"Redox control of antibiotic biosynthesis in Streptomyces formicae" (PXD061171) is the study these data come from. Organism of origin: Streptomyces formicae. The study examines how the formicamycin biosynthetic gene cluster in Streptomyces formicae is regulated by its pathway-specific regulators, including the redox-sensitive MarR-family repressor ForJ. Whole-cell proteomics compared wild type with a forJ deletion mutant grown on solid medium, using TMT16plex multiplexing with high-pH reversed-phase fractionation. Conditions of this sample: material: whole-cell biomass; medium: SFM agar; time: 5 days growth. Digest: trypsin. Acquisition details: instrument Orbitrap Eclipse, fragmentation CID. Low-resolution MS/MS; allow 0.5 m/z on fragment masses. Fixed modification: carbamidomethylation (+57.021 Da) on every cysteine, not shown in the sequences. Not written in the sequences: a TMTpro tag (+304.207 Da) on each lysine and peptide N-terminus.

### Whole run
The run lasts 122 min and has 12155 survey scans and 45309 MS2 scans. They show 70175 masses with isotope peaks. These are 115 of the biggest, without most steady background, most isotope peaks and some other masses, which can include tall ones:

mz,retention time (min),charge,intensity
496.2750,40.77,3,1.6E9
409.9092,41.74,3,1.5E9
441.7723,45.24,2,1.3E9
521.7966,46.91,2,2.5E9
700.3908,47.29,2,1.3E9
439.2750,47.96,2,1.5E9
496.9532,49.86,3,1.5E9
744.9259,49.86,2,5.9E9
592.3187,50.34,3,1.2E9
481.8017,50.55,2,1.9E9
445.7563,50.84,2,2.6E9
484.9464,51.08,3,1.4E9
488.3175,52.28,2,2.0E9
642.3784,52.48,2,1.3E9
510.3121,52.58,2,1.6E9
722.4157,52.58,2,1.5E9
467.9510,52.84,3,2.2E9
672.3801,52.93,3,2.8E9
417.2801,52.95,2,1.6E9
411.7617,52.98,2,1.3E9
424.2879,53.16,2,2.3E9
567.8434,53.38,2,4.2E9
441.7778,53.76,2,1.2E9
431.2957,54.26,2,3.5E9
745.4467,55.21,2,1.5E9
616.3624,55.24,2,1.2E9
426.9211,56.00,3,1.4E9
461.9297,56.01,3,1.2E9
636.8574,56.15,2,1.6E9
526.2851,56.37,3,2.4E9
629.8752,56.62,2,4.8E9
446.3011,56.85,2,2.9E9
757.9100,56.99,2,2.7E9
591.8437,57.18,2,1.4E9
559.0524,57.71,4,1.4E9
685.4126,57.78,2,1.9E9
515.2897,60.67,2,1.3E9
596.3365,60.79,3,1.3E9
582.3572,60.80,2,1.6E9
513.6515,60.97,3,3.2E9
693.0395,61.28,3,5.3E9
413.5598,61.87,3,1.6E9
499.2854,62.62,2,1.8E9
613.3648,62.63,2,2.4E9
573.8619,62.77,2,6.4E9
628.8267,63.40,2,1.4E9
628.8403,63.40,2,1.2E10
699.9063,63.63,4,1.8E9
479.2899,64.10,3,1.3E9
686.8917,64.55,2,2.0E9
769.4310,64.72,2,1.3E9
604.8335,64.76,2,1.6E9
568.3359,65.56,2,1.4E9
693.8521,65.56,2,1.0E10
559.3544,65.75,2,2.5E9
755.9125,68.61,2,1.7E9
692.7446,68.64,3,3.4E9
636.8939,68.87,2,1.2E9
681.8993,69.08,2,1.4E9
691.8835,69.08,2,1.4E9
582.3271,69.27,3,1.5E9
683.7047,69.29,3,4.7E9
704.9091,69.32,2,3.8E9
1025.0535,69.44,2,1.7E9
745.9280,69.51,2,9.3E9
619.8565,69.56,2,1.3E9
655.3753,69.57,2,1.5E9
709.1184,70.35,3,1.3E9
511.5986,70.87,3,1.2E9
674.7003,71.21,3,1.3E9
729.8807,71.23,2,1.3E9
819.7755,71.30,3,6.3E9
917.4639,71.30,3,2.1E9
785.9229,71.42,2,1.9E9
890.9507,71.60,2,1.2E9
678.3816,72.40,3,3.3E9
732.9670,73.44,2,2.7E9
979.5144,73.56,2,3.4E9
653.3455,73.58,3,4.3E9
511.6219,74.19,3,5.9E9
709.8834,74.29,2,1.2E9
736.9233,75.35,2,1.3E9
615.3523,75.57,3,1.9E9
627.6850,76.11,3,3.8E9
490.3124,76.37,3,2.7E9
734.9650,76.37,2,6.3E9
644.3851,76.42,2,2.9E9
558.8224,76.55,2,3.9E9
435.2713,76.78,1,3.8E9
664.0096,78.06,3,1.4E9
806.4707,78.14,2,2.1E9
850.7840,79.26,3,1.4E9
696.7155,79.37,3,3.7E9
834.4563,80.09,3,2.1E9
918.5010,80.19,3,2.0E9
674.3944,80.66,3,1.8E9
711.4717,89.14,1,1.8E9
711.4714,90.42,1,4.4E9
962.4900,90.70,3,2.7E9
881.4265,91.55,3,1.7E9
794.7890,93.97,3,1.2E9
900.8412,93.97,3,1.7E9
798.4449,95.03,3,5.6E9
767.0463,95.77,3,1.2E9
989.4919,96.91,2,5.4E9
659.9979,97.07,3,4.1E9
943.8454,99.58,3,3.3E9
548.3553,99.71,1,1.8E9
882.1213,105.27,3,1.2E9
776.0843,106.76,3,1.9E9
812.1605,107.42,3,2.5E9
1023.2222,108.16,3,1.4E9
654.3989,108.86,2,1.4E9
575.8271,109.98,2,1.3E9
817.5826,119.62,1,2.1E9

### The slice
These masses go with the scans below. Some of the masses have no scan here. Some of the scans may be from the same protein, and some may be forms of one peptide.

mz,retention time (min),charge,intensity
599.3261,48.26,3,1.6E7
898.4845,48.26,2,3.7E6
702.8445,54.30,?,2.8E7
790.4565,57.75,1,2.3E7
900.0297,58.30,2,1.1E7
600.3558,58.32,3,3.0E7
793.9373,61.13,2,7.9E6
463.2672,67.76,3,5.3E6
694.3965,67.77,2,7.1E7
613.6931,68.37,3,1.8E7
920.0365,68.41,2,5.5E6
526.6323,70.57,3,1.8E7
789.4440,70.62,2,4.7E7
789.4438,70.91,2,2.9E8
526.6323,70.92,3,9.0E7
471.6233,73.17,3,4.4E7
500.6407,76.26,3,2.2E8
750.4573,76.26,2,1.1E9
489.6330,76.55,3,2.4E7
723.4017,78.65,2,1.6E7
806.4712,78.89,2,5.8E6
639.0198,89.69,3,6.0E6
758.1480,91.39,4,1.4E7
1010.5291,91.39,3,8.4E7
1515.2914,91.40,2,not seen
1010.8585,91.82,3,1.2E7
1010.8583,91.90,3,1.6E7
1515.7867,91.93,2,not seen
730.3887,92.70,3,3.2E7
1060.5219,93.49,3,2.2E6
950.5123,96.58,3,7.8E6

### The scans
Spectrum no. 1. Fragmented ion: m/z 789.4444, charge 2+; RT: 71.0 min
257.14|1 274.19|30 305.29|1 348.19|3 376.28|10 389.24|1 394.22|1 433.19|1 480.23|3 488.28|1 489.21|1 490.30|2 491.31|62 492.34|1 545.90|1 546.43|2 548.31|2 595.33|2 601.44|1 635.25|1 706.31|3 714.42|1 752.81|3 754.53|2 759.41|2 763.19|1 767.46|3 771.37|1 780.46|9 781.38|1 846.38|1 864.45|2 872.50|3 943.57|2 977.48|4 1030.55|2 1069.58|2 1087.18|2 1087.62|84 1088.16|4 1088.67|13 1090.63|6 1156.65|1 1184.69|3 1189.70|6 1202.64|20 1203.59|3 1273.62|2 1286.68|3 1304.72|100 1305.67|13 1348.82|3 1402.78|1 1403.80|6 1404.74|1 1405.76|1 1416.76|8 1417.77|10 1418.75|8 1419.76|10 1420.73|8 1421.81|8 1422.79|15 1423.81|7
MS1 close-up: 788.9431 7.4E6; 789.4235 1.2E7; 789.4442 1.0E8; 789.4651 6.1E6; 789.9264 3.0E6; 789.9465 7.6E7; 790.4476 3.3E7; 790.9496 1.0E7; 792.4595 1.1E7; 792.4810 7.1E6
Ions assigned: [(274.19, "y2+"), (389.24, "y3+"), (488.28, "y4+"), (872.50, "y8+"), (1087.62, "y11+"), (1202.64, "y12+"), (376.28, "b1+"), (491.31, "b2+"), (706.31, "b5+"), (864.45, "b7+"), (977.48, "b8+"), (1090.63, "b9+"), (1189.70, "b10+"), (1304.72, "b11+"), (1403.80, "b12+"), (1184.69, "y12-H2O+"), (1286.68, "b11-H2O+"), (348.19, "a1+"), (780.46, "p-H2O++"), (492.34, "b2+ isotope"), (1203.59, "y12+ isotope"), (1305.67, "b11+ isotope"), (1404.74, "b12+ isotope")]
Suggested sequence: AN[Deamidated]GSAGTLLVDVR
How sure: very high, 99%
Protein: Htaa domain-containing protein (KY5_2268c, A0A291Q6Z4)

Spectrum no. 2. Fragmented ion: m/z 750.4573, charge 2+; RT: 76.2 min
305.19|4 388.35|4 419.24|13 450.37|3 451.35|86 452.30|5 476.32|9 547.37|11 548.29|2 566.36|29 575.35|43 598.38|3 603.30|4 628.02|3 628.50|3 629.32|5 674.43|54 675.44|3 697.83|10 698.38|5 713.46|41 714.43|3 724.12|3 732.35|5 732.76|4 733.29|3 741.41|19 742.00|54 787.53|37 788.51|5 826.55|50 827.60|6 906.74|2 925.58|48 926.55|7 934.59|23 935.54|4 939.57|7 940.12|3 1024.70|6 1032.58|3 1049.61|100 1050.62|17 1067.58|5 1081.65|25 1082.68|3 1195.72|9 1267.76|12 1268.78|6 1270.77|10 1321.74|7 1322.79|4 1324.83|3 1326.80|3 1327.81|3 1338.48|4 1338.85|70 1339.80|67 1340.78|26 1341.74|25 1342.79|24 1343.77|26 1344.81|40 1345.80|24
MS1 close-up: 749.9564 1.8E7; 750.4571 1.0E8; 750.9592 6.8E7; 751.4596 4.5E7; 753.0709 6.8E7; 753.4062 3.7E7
Ions assigned: [(451.35, "y1+"), (566.36, "y2+"), (713.46, "y3+"), (826.55, "y4+"), (925.58, "y5+"), (1024.70, "y6+"), (1081.65, "y7+"), (419.24, "b1+"), (476.32, "b2+"), (575.35, "b3+"), (674.43, "b4+"), (787.53, "b5+"), (934.59, "b6+"), (1049.61, "b7+"), (1032.58, "b7-NH3+"), (547.37, "a3+"), (741.41, "p-H2O++"), (452.30, "y1+ isotope"), (675.44, "b4+ isotope"), (714.43, "y3+ isotope"), (788.51, "b5+ isotope"), (827.60, "y4+ isotope"), (926.55, "y5+ isotope"), (935.54, "b6+ isotope"), (1050.62, "b7+ isotope"), (1082.68, "y7+ isotope")]
Suggested sequence: NGVVLFDK
How sure: very high, 99%
Protein: Htaa domain-containing protein (KY5_2268c, A0A291Q6Z4)

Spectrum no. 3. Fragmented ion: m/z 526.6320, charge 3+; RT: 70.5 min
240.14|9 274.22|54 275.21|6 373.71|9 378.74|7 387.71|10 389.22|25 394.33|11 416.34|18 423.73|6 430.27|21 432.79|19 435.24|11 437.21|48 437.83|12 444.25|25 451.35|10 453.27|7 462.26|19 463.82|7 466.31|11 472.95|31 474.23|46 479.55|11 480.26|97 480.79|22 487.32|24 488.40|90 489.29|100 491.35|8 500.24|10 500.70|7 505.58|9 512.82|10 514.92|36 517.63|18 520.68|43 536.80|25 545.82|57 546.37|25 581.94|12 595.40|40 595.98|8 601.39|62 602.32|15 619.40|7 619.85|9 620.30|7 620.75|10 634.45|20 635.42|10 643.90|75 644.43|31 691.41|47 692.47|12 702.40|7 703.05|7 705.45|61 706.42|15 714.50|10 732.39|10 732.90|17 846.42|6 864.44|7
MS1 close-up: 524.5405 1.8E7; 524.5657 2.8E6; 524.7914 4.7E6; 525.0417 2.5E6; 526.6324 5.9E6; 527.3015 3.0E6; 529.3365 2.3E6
Same neutral mass as scan 1, in a different charge state. The peaks in common include scan 1's b2+, b7+, y2+, y3+ and y4+.
Ions assigned: [(274.22, "y2+"), (389.22, "y3+"), (488.40, "y4+"), (601.39, "y5+"), (714.50, "y6+"), (437.21, "y8++"), (491.35, "b2+"), (864.44, "b7+"), (432.79, "b7++"), (489.29, "b8++"), (545.82, "b9++"), (595.40, "b10++"), (702.40, "b12++"), (846.42, "b7-H2O+"), (423.73, "b7-H2O++"), (480.26, "b8-H2O++"), (643.90, "b11-H2O++"), (520.68, "p-H2O+++"), (602.32, "y5+ isotope")]
Suggested sequence: AN[Deamidated]GSAGTLLVDVR
How sure: high, 85%
Lower-ranked matches: another sequence or form - very low, 15%
Protein: Htaa domain-containing protein (KY5_2268c, A0A291Q6Z4)

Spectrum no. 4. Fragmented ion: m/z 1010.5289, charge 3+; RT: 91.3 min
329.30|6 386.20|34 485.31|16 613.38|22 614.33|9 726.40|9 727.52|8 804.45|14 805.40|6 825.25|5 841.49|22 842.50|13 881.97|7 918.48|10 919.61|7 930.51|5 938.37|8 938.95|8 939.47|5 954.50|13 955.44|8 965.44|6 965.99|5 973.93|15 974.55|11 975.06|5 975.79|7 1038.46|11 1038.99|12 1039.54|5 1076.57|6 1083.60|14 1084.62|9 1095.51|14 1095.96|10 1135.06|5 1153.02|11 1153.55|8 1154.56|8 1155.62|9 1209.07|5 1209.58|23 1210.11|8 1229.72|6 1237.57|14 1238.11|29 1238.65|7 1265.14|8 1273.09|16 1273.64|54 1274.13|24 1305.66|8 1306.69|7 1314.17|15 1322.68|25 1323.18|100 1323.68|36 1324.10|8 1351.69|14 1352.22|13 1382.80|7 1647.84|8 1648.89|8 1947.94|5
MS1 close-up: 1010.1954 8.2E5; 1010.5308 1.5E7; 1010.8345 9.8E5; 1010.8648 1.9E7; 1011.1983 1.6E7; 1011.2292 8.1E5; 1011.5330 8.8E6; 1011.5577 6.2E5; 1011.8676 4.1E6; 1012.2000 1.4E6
Ions assigned: [(329.30, "y3+"), (386.20, "y4+"), (485.31, "y5+"), (613.38, "y7+"), (726.40, "y8+"), (841.49, "y9+"), (954.50, "y10+"), (1083.60, "y11+"), (1382.80, "y14+"), (804.45, "b5+"), (1076.57, "b8+"), (1305.66, "b10+"), (1647.84, "b13+"), (881.97, "b14++"), (938.37, "b15++"), (973.93, "b16++"), (1038.99, "b17++"), (1095.51, "b18++"), (1153.02, "b19++"), (1209.58, "b20++"), (1238.11, "b21++"), (1273.64, "b22++"), (1323.18, "b23++"), (1351.69, "b24++"), (1314.17, "b23-H2O++ or b23-NH3++"), (614.33, "y7+ isotope"), (805.40, "b5+ isotope"), (842.50, "y9+ isotope"), (955.44, "y10+ isotope"), (1084.62, "y11+ isotope"), (1306.69, "b10+ isotope"), (1648.89, "b13+ isotope")]
Suggested sequence: ADVTLNGTTQNDIDLAELDLGAVGPGR
How sure: very high, 99%
Protein: Htaa domain-containing protein (KY5_2268c, A0A291Q6Z4)

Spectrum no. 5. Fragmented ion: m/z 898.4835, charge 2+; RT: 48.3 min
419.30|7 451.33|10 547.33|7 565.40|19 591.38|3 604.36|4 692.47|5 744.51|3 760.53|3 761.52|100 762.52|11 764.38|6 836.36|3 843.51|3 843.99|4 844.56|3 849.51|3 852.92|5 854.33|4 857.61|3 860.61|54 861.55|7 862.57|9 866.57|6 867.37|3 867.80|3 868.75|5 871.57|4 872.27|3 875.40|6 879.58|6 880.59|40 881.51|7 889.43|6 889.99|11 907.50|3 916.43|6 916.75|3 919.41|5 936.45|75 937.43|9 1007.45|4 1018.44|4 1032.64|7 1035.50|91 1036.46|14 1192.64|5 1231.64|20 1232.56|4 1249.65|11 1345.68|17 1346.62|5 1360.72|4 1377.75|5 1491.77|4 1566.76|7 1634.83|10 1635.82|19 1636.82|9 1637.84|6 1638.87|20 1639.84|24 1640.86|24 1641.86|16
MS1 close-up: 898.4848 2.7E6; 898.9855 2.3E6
Ions assigned: [(451.33, "y1+"), (565.40, "y2+"), (761.52, "y4+"), (860.61, "y5+"), (1032.64, "y7+"), (1192.64, "y8+"), (1249.65, "y9+"), (1377.75, "y10+"), (419.30, "b1+"), (547.33, "b2+"), (604.36, "b3+"), (764.38, "b4+"), (936.45, "b6+"), (1035.50, "b7+"), (1231.64, "b9+"), (1345.68, "b10+"), (744.51, "y4-NH3+"), (843.51, "y5-NH3+"), (1360.72, "y10-NH3+"), (919.41, "b6-NH3+"), (1018.44, "b7-NH3+"), (762.52, "y4+ isotope"), (861.55, "y5+ isotope"), (937.43, "b6+ isotope"), (1036.46, "b7+ isotope"), (1346.62, "b10+ isotope")]
Suggested sequence: NQGCGDVPVNK
How sure: very high, 99%
Protein: phosphoserine phosphatase (KY5_1404c, A0A291Q491)

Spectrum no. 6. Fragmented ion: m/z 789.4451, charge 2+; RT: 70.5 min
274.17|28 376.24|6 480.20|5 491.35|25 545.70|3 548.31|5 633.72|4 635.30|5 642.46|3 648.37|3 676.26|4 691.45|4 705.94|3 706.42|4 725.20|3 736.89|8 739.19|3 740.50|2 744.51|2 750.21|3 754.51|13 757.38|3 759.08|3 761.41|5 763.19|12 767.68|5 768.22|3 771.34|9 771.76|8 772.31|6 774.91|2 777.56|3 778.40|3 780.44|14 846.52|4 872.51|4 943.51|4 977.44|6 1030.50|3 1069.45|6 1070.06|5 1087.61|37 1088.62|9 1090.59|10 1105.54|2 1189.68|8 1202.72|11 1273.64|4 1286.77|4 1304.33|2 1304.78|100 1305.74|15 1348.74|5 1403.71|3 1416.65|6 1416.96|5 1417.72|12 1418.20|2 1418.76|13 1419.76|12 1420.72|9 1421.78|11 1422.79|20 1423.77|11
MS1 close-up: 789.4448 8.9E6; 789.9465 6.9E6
The same precursor as scan 1. The peaks in common include scan 1's b9+, b10+, b11+, b12+, y2+, y8+, y11+ and y12+.
Ions assigned: [(274.17, "y2+"), (872.51, "y8+"), (943.51, "y9+"), (1030.50, "y10+"), (1087.61, "y11+"), (1202.72, "y12+"), (376.24, "b1+"), (491.35, "b2+"), (548.31, "b3+"), (635.30, "b4+"), (706.42, "b5+"), (763.19, "b6+"), (977.44, "b8+"), (1090.59, "b9+"), (1189.68, "b10+"), (1304.78, "b11+"), (1403.71, "b12+"), (1069.45, "y11-H2O+"), (846.52, "b7-H2O+"), (1286.77, "b11-H2O+"), (780.44, "p-H2O++"), (1088.62, "y11+ isotope"), (1305.74, "b11+ isotope")]
Suggested sequence: AN[Deamidated]GSAGTLLVDVR
How sure: very high, 99%
Protein: Htaa domain-containing protein (KY5_2268c, A0A291Q6Z4)

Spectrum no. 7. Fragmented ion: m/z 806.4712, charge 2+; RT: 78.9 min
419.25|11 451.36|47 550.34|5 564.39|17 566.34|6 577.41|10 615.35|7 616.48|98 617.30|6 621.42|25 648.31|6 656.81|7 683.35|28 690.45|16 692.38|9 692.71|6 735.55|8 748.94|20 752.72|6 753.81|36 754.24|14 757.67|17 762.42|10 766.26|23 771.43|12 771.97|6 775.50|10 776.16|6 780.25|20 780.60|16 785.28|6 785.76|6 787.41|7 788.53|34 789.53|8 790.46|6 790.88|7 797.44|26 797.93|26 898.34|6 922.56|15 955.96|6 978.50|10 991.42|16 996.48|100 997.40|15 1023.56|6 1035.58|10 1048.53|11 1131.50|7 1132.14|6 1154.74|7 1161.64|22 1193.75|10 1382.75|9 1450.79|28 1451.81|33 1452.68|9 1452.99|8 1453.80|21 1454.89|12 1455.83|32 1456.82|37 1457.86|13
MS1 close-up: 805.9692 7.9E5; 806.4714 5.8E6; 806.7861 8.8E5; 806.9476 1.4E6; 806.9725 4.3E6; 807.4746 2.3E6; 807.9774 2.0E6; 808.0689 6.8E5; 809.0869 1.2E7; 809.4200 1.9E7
Ions assigned: [(451.36, "y1+"), (564.39, "y2+"), (621.42, "y3+"), (922.56, "y5+"), (1035.58, "y6+"), (1193.75, "y8+"), (419.25, "b1+"), (577.41, "b3+"), (690.45, "b4+"), (991.42, "b6+"), (1048.53, "b7+"), (1161.64, "b8+"), (787.41, "b5-H2O+"), (797.44, "p-H2O++")]
Suggested sequence: NGTLDWGLK
How sure: very high, 99%
Protein: Htaa domain-containing protein (KY5_2268c, A0A291Q6Z4)

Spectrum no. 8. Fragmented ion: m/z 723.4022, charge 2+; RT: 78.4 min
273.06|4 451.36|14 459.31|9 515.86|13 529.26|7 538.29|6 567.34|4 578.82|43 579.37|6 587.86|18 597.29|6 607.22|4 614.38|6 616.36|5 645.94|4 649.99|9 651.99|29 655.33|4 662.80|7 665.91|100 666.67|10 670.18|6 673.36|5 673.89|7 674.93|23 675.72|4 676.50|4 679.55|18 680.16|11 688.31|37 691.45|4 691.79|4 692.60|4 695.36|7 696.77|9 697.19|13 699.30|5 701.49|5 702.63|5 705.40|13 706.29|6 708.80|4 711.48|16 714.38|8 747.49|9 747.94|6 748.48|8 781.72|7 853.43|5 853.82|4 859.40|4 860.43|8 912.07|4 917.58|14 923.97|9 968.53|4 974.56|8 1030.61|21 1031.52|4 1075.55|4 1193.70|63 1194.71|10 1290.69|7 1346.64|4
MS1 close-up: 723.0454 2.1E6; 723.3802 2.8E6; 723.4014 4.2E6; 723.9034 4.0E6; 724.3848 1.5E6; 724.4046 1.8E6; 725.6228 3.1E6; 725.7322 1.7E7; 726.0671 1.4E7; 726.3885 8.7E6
Ions assigned: [(529.26, "y4+"), (699.30, "y6+"), (747.49, "b4+"), (860.43, "b5+"), (917.58, "b6+"), (1030.61, "b7+"), (1193.70, "b8+"), (665.91, "b9++"), (714.38, "p-H2O++"), (1031.52, "b7+ isotope"), (1194.71, "b8+ isotope")]
Suggested sequence: AIEEIGLYHP
How sure: very high, 99%
Protein: Small ribosomal subunit protein bS16 (rpsP, A0A291QH74)

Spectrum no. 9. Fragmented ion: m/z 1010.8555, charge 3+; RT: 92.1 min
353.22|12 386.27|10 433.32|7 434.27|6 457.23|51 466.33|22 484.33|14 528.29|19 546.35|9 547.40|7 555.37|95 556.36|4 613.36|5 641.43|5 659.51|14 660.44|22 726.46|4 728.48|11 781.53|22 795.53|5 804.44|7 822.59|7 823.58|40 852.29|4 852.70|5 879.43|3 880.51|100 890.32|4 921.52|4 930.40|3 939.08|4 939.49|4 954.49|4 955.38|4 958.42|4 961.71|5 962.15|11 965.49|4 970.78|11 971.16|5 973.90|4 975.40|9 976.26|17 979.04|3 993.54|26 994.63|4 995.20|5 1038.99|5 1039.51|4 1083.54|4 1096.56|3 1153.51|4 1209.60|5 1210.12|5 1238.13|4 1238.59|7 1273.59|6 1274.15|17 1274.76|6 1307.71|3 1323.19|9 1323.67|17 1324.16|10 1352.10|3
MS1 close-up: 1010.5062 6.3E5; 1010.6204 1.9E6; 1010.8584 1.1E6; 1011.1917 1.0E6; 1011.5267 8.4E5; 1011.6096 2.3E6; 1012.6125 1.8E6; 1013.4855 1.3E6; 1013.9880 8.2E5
Compared with scan 4, the neutral mass is about 0.98 Da heavier. The peaks in common include that scan's b20++, b21++, b23++, y4+, y7+, y8+, y10+ and y11+.
Ions assigned: [(386.27, "y4+"), (613.36, "y7+"), (726.46, "y8+"), (954.49, "y10+"), (1083.54, "y11+"), (804.44, "b5+"), (939.08, "b15++"), (1038.99, "b17++"), (1209.60, "b20++"), (1238.13, "b21++"), (1323.67, "b23++"), (823.58, "y9-H2O+")]
Suggested sequence: ADVTLN[Deamidated]GTTQNDIDLAELDLGAVGPGR
How sure: low, 50%
Lower-ranked matches: ADVTLNGTTQN[Deamidated]DIDLAELDLGAVGPGR - very low, 20%; ADVTLNGTTQ[Deamidated]NDIDLAELDLGAVGPGR - very low, 5%; another sequence or form - very low, 25%
The site of the modification is ambiguous.
Protein: Htaa domain-containing protein (KY5_2268c, A0A291Q6Z4), if the peptide is right

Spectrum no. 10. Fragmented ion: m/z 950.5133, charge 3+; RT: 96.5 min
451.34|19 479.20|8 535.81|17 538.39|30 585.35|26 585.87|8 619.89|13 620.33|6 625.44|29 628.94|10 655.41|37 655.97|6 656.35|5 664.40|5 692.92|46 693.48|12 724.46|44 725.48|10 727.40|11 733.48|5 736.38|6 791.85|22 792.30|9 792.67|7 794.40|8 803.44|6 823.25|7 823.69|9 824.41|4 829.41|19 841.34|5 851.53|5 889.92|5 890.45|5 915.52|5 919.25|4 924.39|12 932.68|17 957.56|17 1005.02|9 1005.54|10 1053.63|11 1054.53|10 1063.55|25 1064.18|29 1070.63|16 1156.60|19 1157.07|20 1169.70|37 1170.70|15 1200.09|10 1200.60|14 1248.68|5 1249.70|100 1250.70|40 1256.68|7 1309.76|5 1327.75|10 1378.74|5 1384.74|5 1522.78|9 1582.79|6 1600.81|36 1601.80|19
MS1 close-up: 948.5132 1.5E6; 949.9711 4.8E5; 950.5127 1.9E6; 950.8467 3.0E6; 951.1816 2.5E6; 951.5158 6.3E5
Ions assigned: [(451.34, "y1+"), (538.39, "y2+"), (724.46, "y3+"), (823.69, "y4+"), (1053.63, "y6+"), (1249.70, "y8+"), (625.44, "y8++"), (1378.74, "y9+"), (733.48, "y10++"), (1522.78, "y11+"), (794.40, "b5+"), (957.56, "b6+"), (1070.63, "b7+"), (535.81, "b7++"), (1169.70, "b8+"), (585.35, "b8++"), (1256.68, "b9+"), (628.94, "b9++"), (1327.75, "b10+"), (664.40, "b10++"), (1384.74, "b11+"), (692.92, "b11++"), (736.38, "b12++"), (1600.81, "b13+"), (1063.55, "b18++"), (1157.07, "b19++"), (1309.76, "b10-H2O+"), (655.41, "b10-H2O++"), (727.40, "b12-H2O++"), (1582.79, "b13-H2O+"), (791.85, "b13-H2O++"), (1005.02, "b17-H2O++"), (1200.09, "b20++ or y19-H2O++"), (725.48, "y3+ isotope"), (1170.70, "b8+ isotope"), (1250.70, "y8+ isotope"), (1601.80, "b13+ isotope")]
Suggested sequence: AGFDVYIVSAGSEPVTEVWSK
How sure: very high, 99%
Protein: phosphoserine phosphatase (KY5_1404c, A0A291Q491)

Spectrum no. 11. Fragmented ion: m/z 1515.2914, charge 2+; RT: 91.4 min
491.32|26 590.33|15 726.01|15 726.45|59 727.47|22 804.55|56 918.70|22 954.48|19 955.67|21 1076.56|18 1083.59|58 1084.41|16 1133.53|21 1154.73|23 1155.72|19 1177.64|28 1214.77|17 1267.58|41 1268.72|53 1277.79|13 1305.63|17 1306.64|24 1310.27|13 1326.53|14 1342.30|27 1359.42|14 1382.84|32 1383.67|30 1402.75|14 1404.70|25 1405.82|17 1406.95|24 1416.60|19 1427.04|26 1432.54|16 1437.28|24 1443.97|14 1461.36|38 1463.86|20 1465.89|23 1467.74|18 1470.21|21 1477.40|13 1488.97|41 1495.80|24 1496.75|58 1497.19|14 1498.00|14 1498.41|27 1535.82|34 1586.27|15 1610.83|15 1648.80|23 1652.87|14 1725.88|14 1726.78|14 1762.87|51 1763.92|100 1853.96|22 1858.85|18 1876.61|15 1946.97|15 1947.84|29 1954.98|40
The same neutral mass as scan 4, in a different charge state and at about the same time. Shared peaks include that scan's b5+, b8+, b10+, y8+, y10+, y11+ and y14+.
Ions assigned: [(726.45, "y8+"), (954.48, "y10+"), (1083.59, "y11+"), (1154.73, "y12+"), (1267.58, "y13+"), (1382.84, "y14+"), (1495.80, "y15+"), (1610.83, "y16+"), (491.32, "b2+"), (590.33, "b3+"), (804.55, "b5+"), (1076.56, "b8+"), (1177.64, "b9+"), (1305.63, "b10+"), (1762.87, "b14+"), (1946.97, "b16+"), (1402.75, "b11-NH3+"), (1858.85, "b15-NH3+"), (1277.79, "a10+"), (727.47, "y8+ isotope"), (1084.41, "y11+ isotope"), (1155.72, "y12+ isotope"), (1383.67, "y14+ isotope")]
Suggested sequence: ADVTLNGTTQNDIDLAELDLGAVGPGR
How sure: very high, 99%
Protein: Htaa domain-containing protein (KY5_2268c, A0A291Q6Z4)

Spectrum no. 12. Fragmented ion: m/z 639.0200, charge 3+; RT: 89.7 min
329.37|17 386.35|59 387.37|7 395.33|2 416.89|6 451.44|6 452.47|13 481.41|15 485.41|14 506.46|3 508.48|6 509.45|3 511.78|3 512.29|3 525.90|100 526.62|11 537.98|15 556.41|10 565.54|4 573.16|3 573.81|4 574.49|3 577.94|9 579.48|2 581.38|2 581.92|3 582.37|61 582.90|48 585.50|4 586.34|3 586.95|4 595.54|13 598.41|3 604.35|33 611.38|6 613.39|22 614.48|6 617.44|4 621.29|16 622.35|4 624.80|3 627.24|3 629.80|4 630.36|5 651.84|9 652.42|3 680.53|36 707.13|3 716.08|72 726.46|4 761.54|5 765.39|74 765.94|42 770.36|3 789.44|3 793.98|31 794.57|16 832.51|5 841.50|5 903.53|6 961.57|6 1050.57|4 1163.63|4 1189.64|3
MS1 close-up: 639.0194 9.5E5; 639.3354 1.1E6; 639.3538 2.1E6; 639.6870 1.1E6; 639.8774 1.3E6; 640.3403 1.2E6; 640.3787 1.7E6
Relative to scan 4, this peptide measures about 1114.53 Da lighter. The peaks in common include that scan's y3+, y4+, y5+, y7+, y8+ and y9+. Moved by the same mass, divided by the ion's charge: scan 4's b17++ to 481.41 (b6++ here), b18++ to 537.98 (b7++ here), b19++ to 595.54 (b8++ here), b20++ to 651.84 (b9++ here), b21++ to 680.53 (b10++ here).
Ions assigned: [(329.37, "y3+"), (386.35, "y4+"), (485.41, "y5+"), (556.41, "y6+"), (613.39, "y7+"), (726.46, "y8+"), (841.50, "y9+"), (577.94, "y12++"), (761.54, "b4+"), (832.51, "b5+"), (961.57, "b6+"), (481.41, "b6++"), (537.98, "b7++"), (1189.64, "b8+"), (595.54, "b8++"), (651.84, "b9++"), (680.53, "b10++"), (716.08, "b11++"), (765.39, "b12++"), (793.98, "b13++"), (387.37, "y4+ isotope"), (614.48, "y7+ isotope")]
Suggested sequence: DIDLAELDLGAVGPGR
How sure: high, 90%
Protein: Htaa domain-containing protein (KY5_2268c, A0A291Q6Z4)

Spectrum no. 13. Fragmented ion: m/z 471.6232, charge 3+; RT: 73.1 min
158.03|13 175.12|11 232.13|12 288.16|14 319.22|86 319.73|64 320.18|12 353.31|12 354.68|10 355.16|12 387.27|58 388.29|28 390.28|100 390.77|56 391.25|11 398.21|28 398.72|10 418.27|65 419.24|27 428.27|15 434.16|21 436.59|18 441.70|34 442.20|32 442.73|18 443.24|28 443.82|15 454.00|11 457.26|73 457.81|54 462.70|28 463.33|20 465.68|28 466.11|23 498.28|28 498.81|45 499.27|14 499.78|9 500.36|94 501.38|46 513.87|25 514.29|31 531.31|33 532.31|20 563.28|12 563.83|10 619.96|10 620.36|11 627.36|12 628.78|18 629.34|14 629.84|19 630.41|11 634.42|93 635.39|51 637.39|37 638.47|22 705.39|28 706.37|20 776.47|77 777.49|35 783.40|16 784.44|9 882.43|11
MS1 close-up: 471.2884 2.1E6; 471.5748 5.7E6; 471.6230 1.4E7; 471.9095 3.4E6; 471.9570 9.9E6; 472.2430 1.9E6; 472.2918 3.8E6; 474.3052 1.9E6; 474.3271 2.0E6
Ions assigned: [(175.12, "y1+"), (288.16, "y2+"), (387.27, "y3+"), (500.36, "y4+"), (637.39, "y5+"), (319.22, "y5++"), (354.68, "y6++"), (498.28, "y9++"), (418.27, "b1+"), (634.42, "b3+"), (705.39, "b4+"), (776.47, "b5+"), (457.26, "b6++"), (514.29, "b7++"), (563.28, "b8++"), (619.96, "b9++"), (390.28, "a1+ or y7++"), (465.68, "p-H2O+++"), (635.39, "b3+ isotope"), (777.49, "b5+ isotope")]
Suggested sequence: LTDAAHLVLR
How sure: very high, 99%
Protein: LysR family transcriptional regulator (J4032_30385, A0ABY3WRC5)

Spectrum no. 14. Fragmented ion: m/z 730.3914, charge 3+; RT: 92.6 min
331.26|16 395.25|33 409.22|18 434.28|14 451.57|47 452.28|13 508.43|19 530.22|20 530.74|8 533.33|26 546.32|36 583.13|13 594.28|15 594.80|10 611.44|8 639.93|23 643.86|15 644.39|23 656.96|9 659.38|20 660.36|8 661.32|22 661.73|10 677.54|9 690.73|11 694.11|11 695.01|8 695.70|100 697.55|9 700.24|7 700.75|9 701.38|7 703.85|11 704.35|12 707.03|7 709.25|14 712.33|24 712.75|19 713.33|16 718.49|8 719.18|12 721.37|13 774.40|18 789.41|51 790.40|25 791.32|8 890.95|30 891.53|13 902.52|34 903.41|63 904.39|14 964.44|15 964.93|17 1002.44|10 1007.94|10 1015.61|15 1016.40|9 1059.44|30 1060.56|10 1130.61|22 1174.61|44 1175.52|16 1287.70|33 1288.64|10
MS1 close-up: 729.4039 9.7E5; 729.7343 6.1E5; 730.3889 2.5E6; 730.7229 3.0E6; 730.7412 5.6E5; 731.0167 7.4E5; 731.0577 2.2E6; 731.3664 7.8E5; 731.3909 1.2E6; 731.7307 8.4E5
Ions assigned: [(409.22, "y3+"), (546.32, "y4+"), (659.38, "y5+"), (774.40, "y6+"), (903.41, "y7+"), (1002.44, "y8+"), (1059.44, "y9+"), (530.22, "y9++"), (1174.61, "y10+"), (1287.70, "y11+"), (700.75, "y12++"), (434.28, "b1+"), (533.33, "b2+"), (661.32, "b3+"), (789.41, "b4+"), (395.25, "b4++"), (902.52, "b5+"), (1015.61, "b6+"), (1130.61, "b7+"), (594.28, "b8++"), (643.86, "b9++"), (890.95, "b13++"), (964.44, "b14++"), (1007.94, "b15++"), (660.36, "y5+ isotope"), (790.40, "b4+ isotope"), (904.39, "y7+ isotope"), (1060.56, "y9+ isotope"), (1175.52, "y10+ isotope"), (1288.64, "y11+ isotope")]
Suggested sequence: EVQQILDGVEDIHFSR
How sure: very high, 99%
Protein: PhoH-like protein (KY5_2658c, A0A291Q838)

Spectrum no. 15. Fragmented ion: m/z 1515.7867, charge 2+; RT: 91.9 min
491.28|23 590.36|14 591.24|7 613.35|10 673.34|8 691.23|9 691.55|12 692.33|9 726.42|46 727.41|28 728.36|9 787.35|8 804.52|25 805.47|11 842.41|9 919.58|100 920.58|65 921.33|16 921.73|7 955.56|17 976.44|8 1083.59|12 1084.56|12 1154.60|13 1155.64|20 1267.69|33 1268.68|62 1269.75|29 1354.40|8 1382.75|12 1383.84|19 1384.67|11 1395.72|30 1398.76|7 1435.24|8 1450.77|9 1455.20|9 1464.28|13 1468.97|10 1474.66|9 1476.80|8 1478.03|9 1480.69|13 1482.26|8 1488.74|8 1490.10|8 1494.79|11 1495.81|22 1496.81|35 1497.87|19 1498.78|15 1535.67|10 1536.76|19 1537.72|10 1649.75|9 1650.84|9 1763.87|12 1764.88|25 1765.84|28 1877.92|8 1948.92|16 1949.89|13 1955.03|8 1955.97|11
Relative to scan 11, the neutral mass is about 0.99 Da heavier. Shared peaks include that scan's b3+, b5+, y8+, y11+, y12+, y13+, y14+ and y15+.
Ions assigned: [(613.35, "y7+"), (726.42, "y8+"), (1083.59, "y11+"), (1154.60, "y12+"), (1267.69, "y13+"), (1382.75, "y14+"), (1495.81, "y15+"), (491.28, "b2+"), (590.36, "b3+"), (804.52, "b5+"), (919.58, "b6+"), (976.44, "b7+"), (1535.67, "b12+"), (1763.87, "b14+"), (673.34, "b4-H2O+"), (591.24, "b3+ isotope"), (727.41, "y8+ isotope"), (805.47, "b5+ isotope"), (920.58, "b6+ isotope")]
Suggested sequence: ADVTLN[Deamidated]GTTQNDIDLAELDLGAVGPGR
How sure: high, 90%
Protein: Htaa domain-containing protein (KY5_2268c, A0A291Q6Z4)

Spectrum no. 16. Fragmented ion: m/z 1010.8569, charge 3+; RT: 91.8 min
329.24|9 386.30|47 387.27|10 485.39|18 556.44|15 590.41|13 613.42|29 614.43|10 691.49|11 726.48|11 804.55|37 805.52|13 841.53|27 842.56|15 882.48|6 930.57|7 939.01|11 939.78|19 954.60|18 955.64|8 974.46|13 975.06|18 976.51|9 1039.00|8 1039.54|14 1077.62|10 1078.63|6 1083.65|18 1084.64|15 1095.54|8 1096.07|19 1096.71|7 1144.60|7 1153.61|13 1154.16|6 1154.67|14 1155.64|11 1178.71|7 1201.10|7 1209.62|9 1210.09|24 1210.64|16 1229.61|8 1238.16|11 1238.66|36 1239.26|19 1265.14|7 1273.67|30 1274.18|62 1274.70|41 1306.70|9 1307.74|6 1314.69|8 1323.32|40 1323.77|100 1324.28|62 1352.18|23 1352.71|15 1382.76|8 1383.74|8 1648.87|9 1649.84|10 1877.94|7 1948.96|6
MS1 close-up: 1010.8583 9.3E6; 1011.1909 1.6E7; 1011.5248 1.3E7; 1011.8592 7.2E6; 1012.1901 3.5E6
Same neutral mass as scan 15, at another charge and at about the same time. The peaks in common include scan 15's b3+, b5+, b7+, y7+, y8+, y11+, y12+ and y14+.
Ions assigned: [(329.24, "y3+"), (386.30, "y4+"), (485.39, "y5+"), (556.44, "y6+"), (613.42, "y7+"), (726.48, "y8+"), (841.53, "y9+"), (954.60, "y10+"), (1083.65, "y11+"), (1154.67, "y12+"), (1382.76, "y14+"), (590.41, "b3+"), (691.49, "b4+"), (804.55, "b5+"), (976.51, "b7+"), (1077.62, "b8+"), (1178.71, "b9+"), (1306.70, "b10+"), (1648.87, "b13+"), (882.48, "b14++"), (939.01, "b15++"), (974.46, "b16++"), (1039.00, "b17++"), (1095.54, "b18++"), (1210.09, "b20++"), (1238.16, "b21++"), (1273.67, "b22++"), (1323.32, "b23++"), (1352.18, "b24++"), (387.27, "y4+ isotope"), (614.43, "y7+ isotope"), (805.52, "b5+ isotope"), (842.56, "y9+ isotope"), (955.64, "y10+ isotope"), (1078.63, "b8+ isotope"), (1084.64, "y11+ isotope"), (1155.64, "y12+ isotope"), (1307.74, "b10+ isotope"), (1383.74, "y14+ isotope"), (1649.84, "b13+ isotope")]
Suggested sequence: ADVTLN[Deamidated]GTTQNDIDLAELDLGAVGPGR
How sure: high, 90%
Protein: Htaa domain-containing protein (KY5_2268c, A0A291Q6Z4)

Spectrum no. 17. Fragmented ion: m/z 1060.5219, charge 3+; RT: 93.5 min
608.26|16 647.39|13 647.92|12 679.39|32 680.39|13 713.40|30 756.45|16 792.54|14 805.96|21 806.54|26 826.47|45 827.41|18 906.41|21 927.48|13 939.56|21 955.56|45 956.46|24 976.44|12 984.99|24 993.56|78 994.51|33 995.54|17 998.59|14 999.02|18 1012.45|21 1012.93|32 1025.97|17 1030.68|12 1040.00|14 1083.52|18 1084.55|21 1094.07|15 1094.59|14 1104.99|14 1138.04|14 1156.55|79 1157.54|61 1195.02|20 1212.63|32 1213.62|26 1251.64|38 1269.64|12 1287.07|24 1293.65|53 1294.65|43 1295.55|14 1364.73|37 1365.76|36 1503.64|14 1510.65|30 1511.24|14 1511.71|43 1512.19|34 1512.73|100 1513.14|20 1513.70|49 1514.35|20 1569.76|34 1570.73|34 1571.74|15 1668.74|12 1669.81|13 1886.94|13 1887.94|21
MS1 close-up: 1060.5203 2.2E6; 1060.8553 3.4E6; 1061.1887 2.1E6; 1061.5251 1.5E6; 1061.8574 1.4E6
Ions assigned: [(608.26, "y5+"), (679.39, "y6+"), (792.54, "y7+"), (906.41, "y8+"), (993.56, "y9+"), (1156.55, "y10+"), (1293.65, "y11+"), (647.39, "y11++"), (1364.73, "y12+"), (1511.71, "y13+"), (756.45, "y13++"), (805.96, "y14++"), (927.48, "y17++"), (713.40, "b4+"), (826.47, "b5+"), (955.56, "b6+"), (1083.52, "b7+"), (1212.63, "b8+"), (1269.64, "b9+"), (1569.76, "b13+"), (1668.74, "b14+"), (1886.94, "b16+"), (1012.93, "b17++"), (1094.07, "b18++"), (1138.04, "b19++"), (1195.02, "b20++"), (1287.07, "b22++"), (1503.64, "b26++"), (1040.00, "y20-H2O++"), (976.44, "y9-NH3+ or y19-NH3++"), (680.39, "y6+ isotope"), (827.41, "b5+ isotope"), (956.46, "b6+ isotope"), (994.51, "y9+ isotope"), (1157.54, "y10+ isotope"), (1213.62, "b8+ isotope"), (1294.65, "y11+ isotope"), (1365.76, "y12+ isotope"), (1570.73, "b13+ isotope"), (1669.81, "b14+ isotope")]
Suggested sequence: GFGFIEQEGGGADVFAHYSNIATQGFR
How sure: very high, 99%
Protein: Cold shock protein (KY5_5122, A0A291QEA7)

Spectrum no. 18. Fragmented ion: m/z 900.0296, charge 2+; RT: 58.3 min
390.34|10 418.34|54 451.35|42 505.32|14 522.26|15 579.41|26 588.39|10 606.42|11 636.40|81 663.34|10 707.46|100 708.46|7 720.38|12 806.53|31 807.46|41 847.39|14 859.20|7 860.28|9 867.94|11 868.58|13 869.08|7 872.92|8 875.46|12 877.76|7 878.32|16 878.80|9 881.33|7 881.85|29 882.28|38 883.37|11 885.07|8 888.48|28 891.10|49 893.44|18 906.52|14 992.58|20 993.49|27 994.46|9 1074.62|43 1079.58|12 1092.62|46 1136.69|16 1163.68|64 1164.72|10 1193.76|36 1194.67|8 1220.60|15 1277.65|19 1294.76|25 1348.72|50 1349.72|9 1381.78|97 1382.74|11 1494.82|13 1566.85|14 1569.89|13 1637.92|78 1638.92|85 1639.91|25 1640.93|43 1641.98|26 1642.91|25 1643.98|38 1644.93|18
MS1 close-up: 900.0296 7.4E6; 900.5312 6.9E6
Ions assigned: [(451.35, "y1+"), (522.26, "y2+"), (579.41, "y3+"), (636.40, "y4+"), (707.46, "y5+"), (806.53, "y6+"), (893.44, "y7+"), (992.58, "y8+"), (1079.58, "y9+"), (1136.69, "y10+"), (1193.76, "y11+"), (1294.76, "y12+"), (1381.78, "y13+"), (418.34, "b1+"), (505.32, "b2+"), (606.42, "b3+"), (663.34, "b4+"), (720.38, "b5+"), (807.46, "b6+"), (906.52, "b7+"), (993.49, "b8+"), (1092.62, "b9+"), (1163.68, "b10+"), (1220.60, "b11+"), (1277.65, "b12+"), (1348.72, "b13+"), (875.46, "y7-H2O+"), (588.39, "b3-H2O+"), (888.48, "b7-H2O+"), (1074.62, "b9-H2O+"), (390.34, "a1+"), (891.10, "p-H2O++"), (708.46, "y5+ isotope"), (994.46, "b8+ isotope"), (1164.72, "b10+ isotope"), (1194.67, "y11+ isotope"), (1349.72, "b13+ isotope"), (1382.74, "y13+ isotope")]
Suggested sequence: ISTGGSVSVAGGAK
How sure: very high, 99%
Protein: Htaa domain-containing protein (KY5_2268c, A0A291Q6Z4)

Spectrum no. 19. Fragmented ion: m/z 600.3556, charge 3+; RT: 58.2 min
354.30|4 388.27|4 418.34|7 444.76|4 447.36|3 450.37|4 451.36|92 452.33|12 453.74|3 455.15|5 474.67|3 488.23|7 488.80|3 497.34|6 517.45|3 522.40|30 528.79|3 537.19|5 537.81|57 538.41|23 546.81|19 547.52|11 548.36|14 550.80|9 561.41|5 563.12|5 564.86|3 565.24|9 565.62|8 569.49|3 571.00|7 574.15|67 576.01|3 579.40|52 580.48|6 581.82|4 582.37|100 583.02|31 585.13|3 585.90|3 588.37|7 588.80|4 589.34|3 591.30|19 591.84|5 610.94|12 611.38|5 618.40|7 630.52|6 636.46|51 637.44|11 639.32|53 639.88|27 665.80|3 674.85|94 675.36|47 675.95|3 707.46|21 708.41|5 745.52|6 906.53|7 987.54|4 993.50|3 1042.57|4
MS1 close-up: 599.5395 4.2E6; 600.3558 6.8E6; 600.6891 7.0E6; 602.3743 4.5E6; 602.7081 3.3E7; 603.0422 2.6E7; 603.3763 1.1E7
Same neutral mass as scan 18, at another charge and at about the same time. Shared peaks include scan 18's b1+, b7+, b8+, y1+, y2+, y3+, y4+ and y5+.
Ions assigned: [(451.36, "y1+"), (522.40, "y2+"), (579.40, "y3+"), (636.46, "y4+"), (707.46, "y5+"), (447.36, "y7++"), (418.34, "b1+"), (906.53, "b7+"), (993.50, "b8+"), (546.81, "b9++"), (582.37, "b10++"), (610.94, "b11++"), (639.32, "b12++"), (674.85, "b13++"), (561.41, "y3-H2O+"), (618.40, "y4-H2O+"), (537.81, "b9-H2O++"), (452.33, "y1+ isotope"), (580.48, "y3+ isotope"), (637.44, "y4+ isotope"), (708.41, "y5+ isotope")]
Suggested sequence: ISTGGSVSVAGGAK
How sure: very high, 99%
Protein: Htaa domain-containing protein (KY5_2268c, A0A291Q6Z4)

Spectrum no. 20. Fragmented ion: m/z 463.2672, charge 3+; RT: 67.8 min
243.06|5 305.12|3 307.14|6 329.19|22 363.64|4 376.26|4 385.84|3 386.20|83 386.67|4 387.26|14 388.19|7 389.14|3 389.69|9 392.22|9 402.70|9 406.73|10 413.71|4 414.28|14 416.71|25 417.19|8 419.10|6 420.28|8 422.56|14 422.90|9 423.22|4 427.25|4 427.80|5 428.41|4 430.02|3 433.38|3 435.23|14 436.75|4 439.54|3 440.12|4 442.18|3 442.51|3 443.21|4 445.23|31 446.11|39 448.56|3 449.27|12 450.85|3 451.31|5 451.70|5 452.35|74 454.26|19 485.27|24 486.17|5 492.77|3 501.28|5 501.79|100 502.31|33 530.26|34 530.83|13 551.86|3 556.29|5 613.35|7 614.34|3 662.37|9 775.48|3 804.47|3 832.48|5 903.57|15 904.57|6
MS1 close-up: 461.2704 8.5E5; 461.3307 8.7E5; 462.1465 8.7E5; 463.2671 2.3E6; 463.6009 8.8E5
Against scan 12, the neutral mass is about 527.26 Da lighter. The peaks in common include that scan's y3+, y4+, y5+, y6+ and y7+. Shifted by that mass, divided by the ion's charge: that scan's b8+ to 662.37 (b3+ here), b10++ to 416.71 (b5++ here), b11++ to 452.35 (b6++ here), b12++ to 501.79 (b7++ here), b13++ to 530.26 (b8++ here).
Ions assigned: [(329.19, "y3+"), (386.20, "y4+"), (485.27, "y5+"), (556.29, "y6+"), (613.35, "y7+"), (307.14, "y7++"), (662.37, "b3+"), (775.48, "b4+"), (832.48, "b5+"), (416.71, "b5++"), (903.57, "b6+"), (452.35, "b6++"), (501.79, "b7++"), (530.26, "b8++"), (486.17, "y5+ isotope"), (614.34, "y7+ isotope"), (904.57, "b6+ isotope")]
Suggested sequence: ELDLGAVGPGR
How sure: very high, 99%
Protein: Htaa domain-containing protein (KY5_2268c, A0A291Q6Z4)

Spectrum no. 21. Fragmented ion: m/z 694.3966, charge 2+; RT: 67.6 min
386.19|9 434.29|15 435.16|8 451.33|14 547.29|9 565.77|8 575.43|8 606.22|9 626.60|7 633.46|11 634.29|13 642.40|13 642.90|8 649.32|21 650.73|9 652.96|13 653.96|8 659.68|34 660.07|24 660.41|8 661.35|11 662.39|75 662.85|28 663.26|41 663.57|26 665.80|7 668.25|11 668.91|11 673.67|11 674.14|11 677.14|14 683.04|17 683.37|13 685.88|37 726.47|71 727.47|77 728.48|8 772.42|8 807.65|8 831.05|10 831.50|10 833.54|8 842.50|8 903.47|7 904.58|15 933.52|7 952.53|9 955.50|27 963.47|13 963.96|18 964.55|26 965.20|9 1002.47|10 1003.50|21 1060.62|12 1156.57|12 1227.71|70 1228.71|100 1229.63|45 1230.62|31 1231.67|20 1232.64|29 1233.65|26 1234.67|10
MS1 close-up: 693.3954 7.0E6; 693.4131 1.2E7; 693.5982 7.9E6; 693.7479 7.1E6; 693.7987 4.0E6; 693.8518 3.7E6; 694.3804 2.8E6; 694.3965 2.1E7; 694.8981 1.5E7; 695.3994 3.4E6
Same neutral mass as scan 20, in a different charge state and at about the same time. The peaks in common include scan 20's b3+, b6+ and y4+.
Ions assigned: [(386.19, "y4+"), (726.47, "y8+"), (434.29, "b1+"), (547.29, "b2+"), (662.39, "b3+"), (903.47, "b6+"), (1002.47, "b7+"), (1156.57, "b9+"), (634.29, "a3+"), (685.88, "p-H2O++")]
Suggested sequence: ELDLGAVGPGR
How sure: high, 95%
Protein: Htaa domain-containing protein (KY5_2268c, A0A291Q6Z4)

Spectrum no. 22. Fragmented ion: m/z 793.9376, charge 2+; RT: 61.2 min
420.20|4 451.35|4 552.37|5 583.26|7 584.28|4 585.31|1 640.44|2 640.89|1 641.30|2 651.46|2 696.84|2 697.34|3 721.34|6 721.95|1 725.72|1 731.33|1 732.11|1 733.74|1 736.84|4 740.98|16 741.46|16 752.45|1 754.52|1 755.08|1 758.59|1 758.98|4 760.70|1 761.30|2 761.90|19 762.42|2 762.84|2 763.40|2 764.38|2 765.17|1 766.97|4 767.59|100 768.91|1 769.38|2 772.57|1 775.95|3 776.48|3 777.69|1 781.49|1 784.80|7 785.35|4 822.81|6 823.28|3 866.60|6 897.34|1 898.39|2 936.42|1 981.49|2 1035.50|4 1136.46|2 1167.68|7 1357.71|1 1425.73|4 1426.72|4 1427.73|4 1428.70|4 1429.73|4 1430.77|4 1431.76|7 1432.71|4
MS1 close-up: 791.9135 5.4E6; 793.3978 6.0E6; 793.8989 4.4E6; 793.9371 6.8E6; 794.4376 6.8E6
Ions assigned: [(451.35, "y1+"), (552.37, "y2+"), (651.46, "y3+"), (866.60, "y5+"), (1167.68, "y7+"), (420.20, "b1+"), (721.34, "b3+"), (1035.50, "b6+")]
Suggested sequence: DWDNTVTK
How sure: high, 90%
Protein: phosphoserine phosphatase (KY5_1404c, A0A291Q491)

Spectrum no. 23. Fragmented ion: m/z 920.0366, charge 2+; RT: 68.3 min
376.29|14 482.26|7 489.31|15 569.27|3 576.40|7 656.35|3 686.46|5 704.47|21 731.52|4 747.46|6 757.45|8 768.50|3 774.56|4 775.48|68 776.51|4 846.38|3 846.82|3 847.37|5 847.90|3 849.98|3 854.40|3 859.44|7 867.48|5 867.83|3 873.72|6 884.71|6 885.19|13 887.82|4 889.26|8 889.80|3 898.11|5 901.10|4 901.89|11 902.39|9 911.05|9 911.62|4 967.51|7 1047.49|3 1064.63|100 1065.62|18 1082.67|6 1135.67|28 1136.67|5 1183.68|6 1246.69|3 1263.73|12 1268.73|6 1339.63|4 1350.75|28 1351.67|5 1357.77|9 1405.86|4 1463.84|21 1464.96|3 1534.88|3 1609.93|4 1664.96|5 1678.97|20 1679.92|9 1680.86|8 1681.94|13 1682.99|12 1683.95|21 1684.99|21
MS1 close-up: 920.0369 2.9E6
Ions assigned: [(482.26, "y4+"), (569.27, "y5+"), (656.35, "y6+"), (967.51, "y9+"), (1064.63, "y10+"), (1135.67, "y11+"), (1263.73, "y12+"), (1350.75, "y13+"), (1463.84, "y14+"), (376.29, "b1+"), (489.31, "b2+"), (576.40, "b3+"), (704.47, "b4+"), (775.48, "b5+"), (1082.67, "b8+"), (1183.68, "b9+"), (1357.77, "b11+"), (1664.96, "b14+"), (1246.69, "y12-NH3+"), (686.46, "b4-H2O+"), (854.40, "b6-H2O+"), (1534.88, "b13-NH3+"), (747.46, "a5+"), (911.05, "p-H2O++"), (776.51, "b5+ isotope"), (1136.67, "y11+ isotope"), (1351.67, "y13+ isotope"), (1464.96, "y14+ isotope")]
Suggested sequence: ALSQAPPLTSSPPIR
How sure: very high, 99%
Protein: Condensation protein (KY5_2493, A0A291Q708)

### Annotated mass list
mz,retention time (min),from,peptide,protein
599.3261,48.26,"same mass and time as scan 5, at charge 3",NQGCGDVPVNK,phosphoserine phosphatase (A0A291Q491)
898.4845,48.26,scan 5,NQGCGDVPVNK,phosphoserine phosphatase (A0A291Q491)
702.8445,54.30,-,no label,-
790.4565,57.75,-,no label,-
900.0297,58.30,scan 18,ISTGGSVSVAGGAK,Htaa domain-containing protein (A0A291Q6Z4)
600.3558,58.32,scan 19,ISTGGSVSVAGGAK,Htaa domain-containing protein (A0A291Q6Z4)
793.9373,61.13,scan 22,DWDNTVTK,phosphoserine phosphatase (A0A291Q491)
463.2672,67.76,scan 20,ELDLGAVGPGR,Htaa domain-containing protein (A0A291Q6Z4)
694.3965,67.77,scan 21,ELDLGAVGPGR,Htaa domain-containing protein (A0A291Q6Z4)
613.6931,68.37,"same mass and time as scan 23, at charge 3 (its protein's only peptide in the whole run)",ALSQAPPLTSSPPIR,Condensation protein (A0A291Q708) (rests on one peptide)
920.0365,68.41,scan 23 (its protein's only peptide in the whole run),ALSQAPPLTSSPPIR,Condensation protein (A0A291Q708) (rests on one peptide)
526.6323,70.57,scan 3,AN[Deamidated]GSAGTLLVDVR,Htaa domain-containing protein (A0A291Q6Z4)
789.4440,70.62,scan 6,AN[Deamidated]GSAGTLLVDVR,Htaa domain-containing protein (A0A291Q6Z4)
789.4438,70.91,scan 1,AN[Deamidated]GSAGTLLVDVR,Htaa domain-containing protein (A0A291Q6Z4)
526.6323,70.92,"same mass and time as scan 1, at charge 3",AN[Deamidated]GSAGTLLVDVR,Htaa domain-containing protein (A0A291Q6Z4)
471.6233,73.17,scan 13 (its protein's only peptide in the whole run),LTDAAHLVLR,LysR family transcriptional regulator (A0ABY3WRC5) (rests on one peptide)
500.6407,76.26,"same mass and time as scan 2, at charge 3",NGVVLFDK,Htaa domain-containing protein (A0A291Q6Z4)
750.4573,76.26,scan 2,NGVVLFDK,Htaa domain-containing protein (A0A291Q6Z4)
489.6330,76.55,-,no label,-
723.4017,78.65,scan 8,AIEEIGLYHP,rpsP
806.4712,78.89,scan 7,NGTLDWGLK,Htaa domain-containing protein (A0A291Q6Z4)
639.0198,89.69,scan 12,DIDLAELDLGAVGPGR,Htaa domain-containing protein (A0A291Q6Z4)
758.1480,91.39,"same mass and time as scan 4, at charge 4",ADVTLNGTTQNDIDLAELDLGAVGPGR,Htaa domain-containing protein (A0A291Q6Z4)
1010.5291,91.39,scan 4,ADVTLNGTTQNDIDLAELDLGAVGPGR,Htaa domain-containing protein (A0A291Q6Z4)
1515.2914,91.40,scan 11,ADVTLNGTTQNDIDLAELDLGAVGPGR,Htaa domain-containing protein (A0A291Q6Z4)
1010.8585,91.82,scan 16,ADVTLN[Deamidated]GTTQNDIDLAELDLGAVGPGR,Htaa domain-containing protein (A0A291Q6Z4)
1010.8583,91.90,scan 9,ADVTLN[Deamidated]GTTQNDIDLAELDLGAVGPGR (uncertain),"Htaa domain-containing protein (A0A291Q6Z4), if the peptide is right"
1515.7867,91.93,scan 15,ADVTLN[Deamidated]GTTQNDIDLAELDLGAVGPGR,Htaa domain-containing protein (A0A291Q6Z4)
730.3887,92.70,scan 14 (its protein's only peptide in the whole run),EVQQILDGVEDIHFSR,PhoH-like protein (A0A291Q838) (rests on one peptide)
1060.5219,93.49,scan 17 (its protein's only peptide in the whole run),GFGFIEQEGGGADVFAHYSNIATQGFR,Cold shock protein (A0A291QEA7) (rests on one peptide)
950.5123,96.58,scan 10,AGFDVYIVSAGSEPVTEVWSK,phosphoserine phosphatase (A0A291Q491)

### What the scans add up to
- Scans 1, 2, 3, 4, 6, 7, 11, 12, 15, 16, 18, 19, 20 and 21: 7 peptides of Htaa domain-containing protein (KY5_2268c, A0A291Q6Z4). These scans cover residues 46-54, 138-164, 282-295, 345-357 and 382-389 of its 508 residues. Scan 9 may belong here too.
- Scans 5, 10 and 22: 3 peptides of phosphoserine phosphatase (KY5_1404c, A0A291Q491). These scans cover residues 90-97, 252-272 and 298-308 of its 437 residues.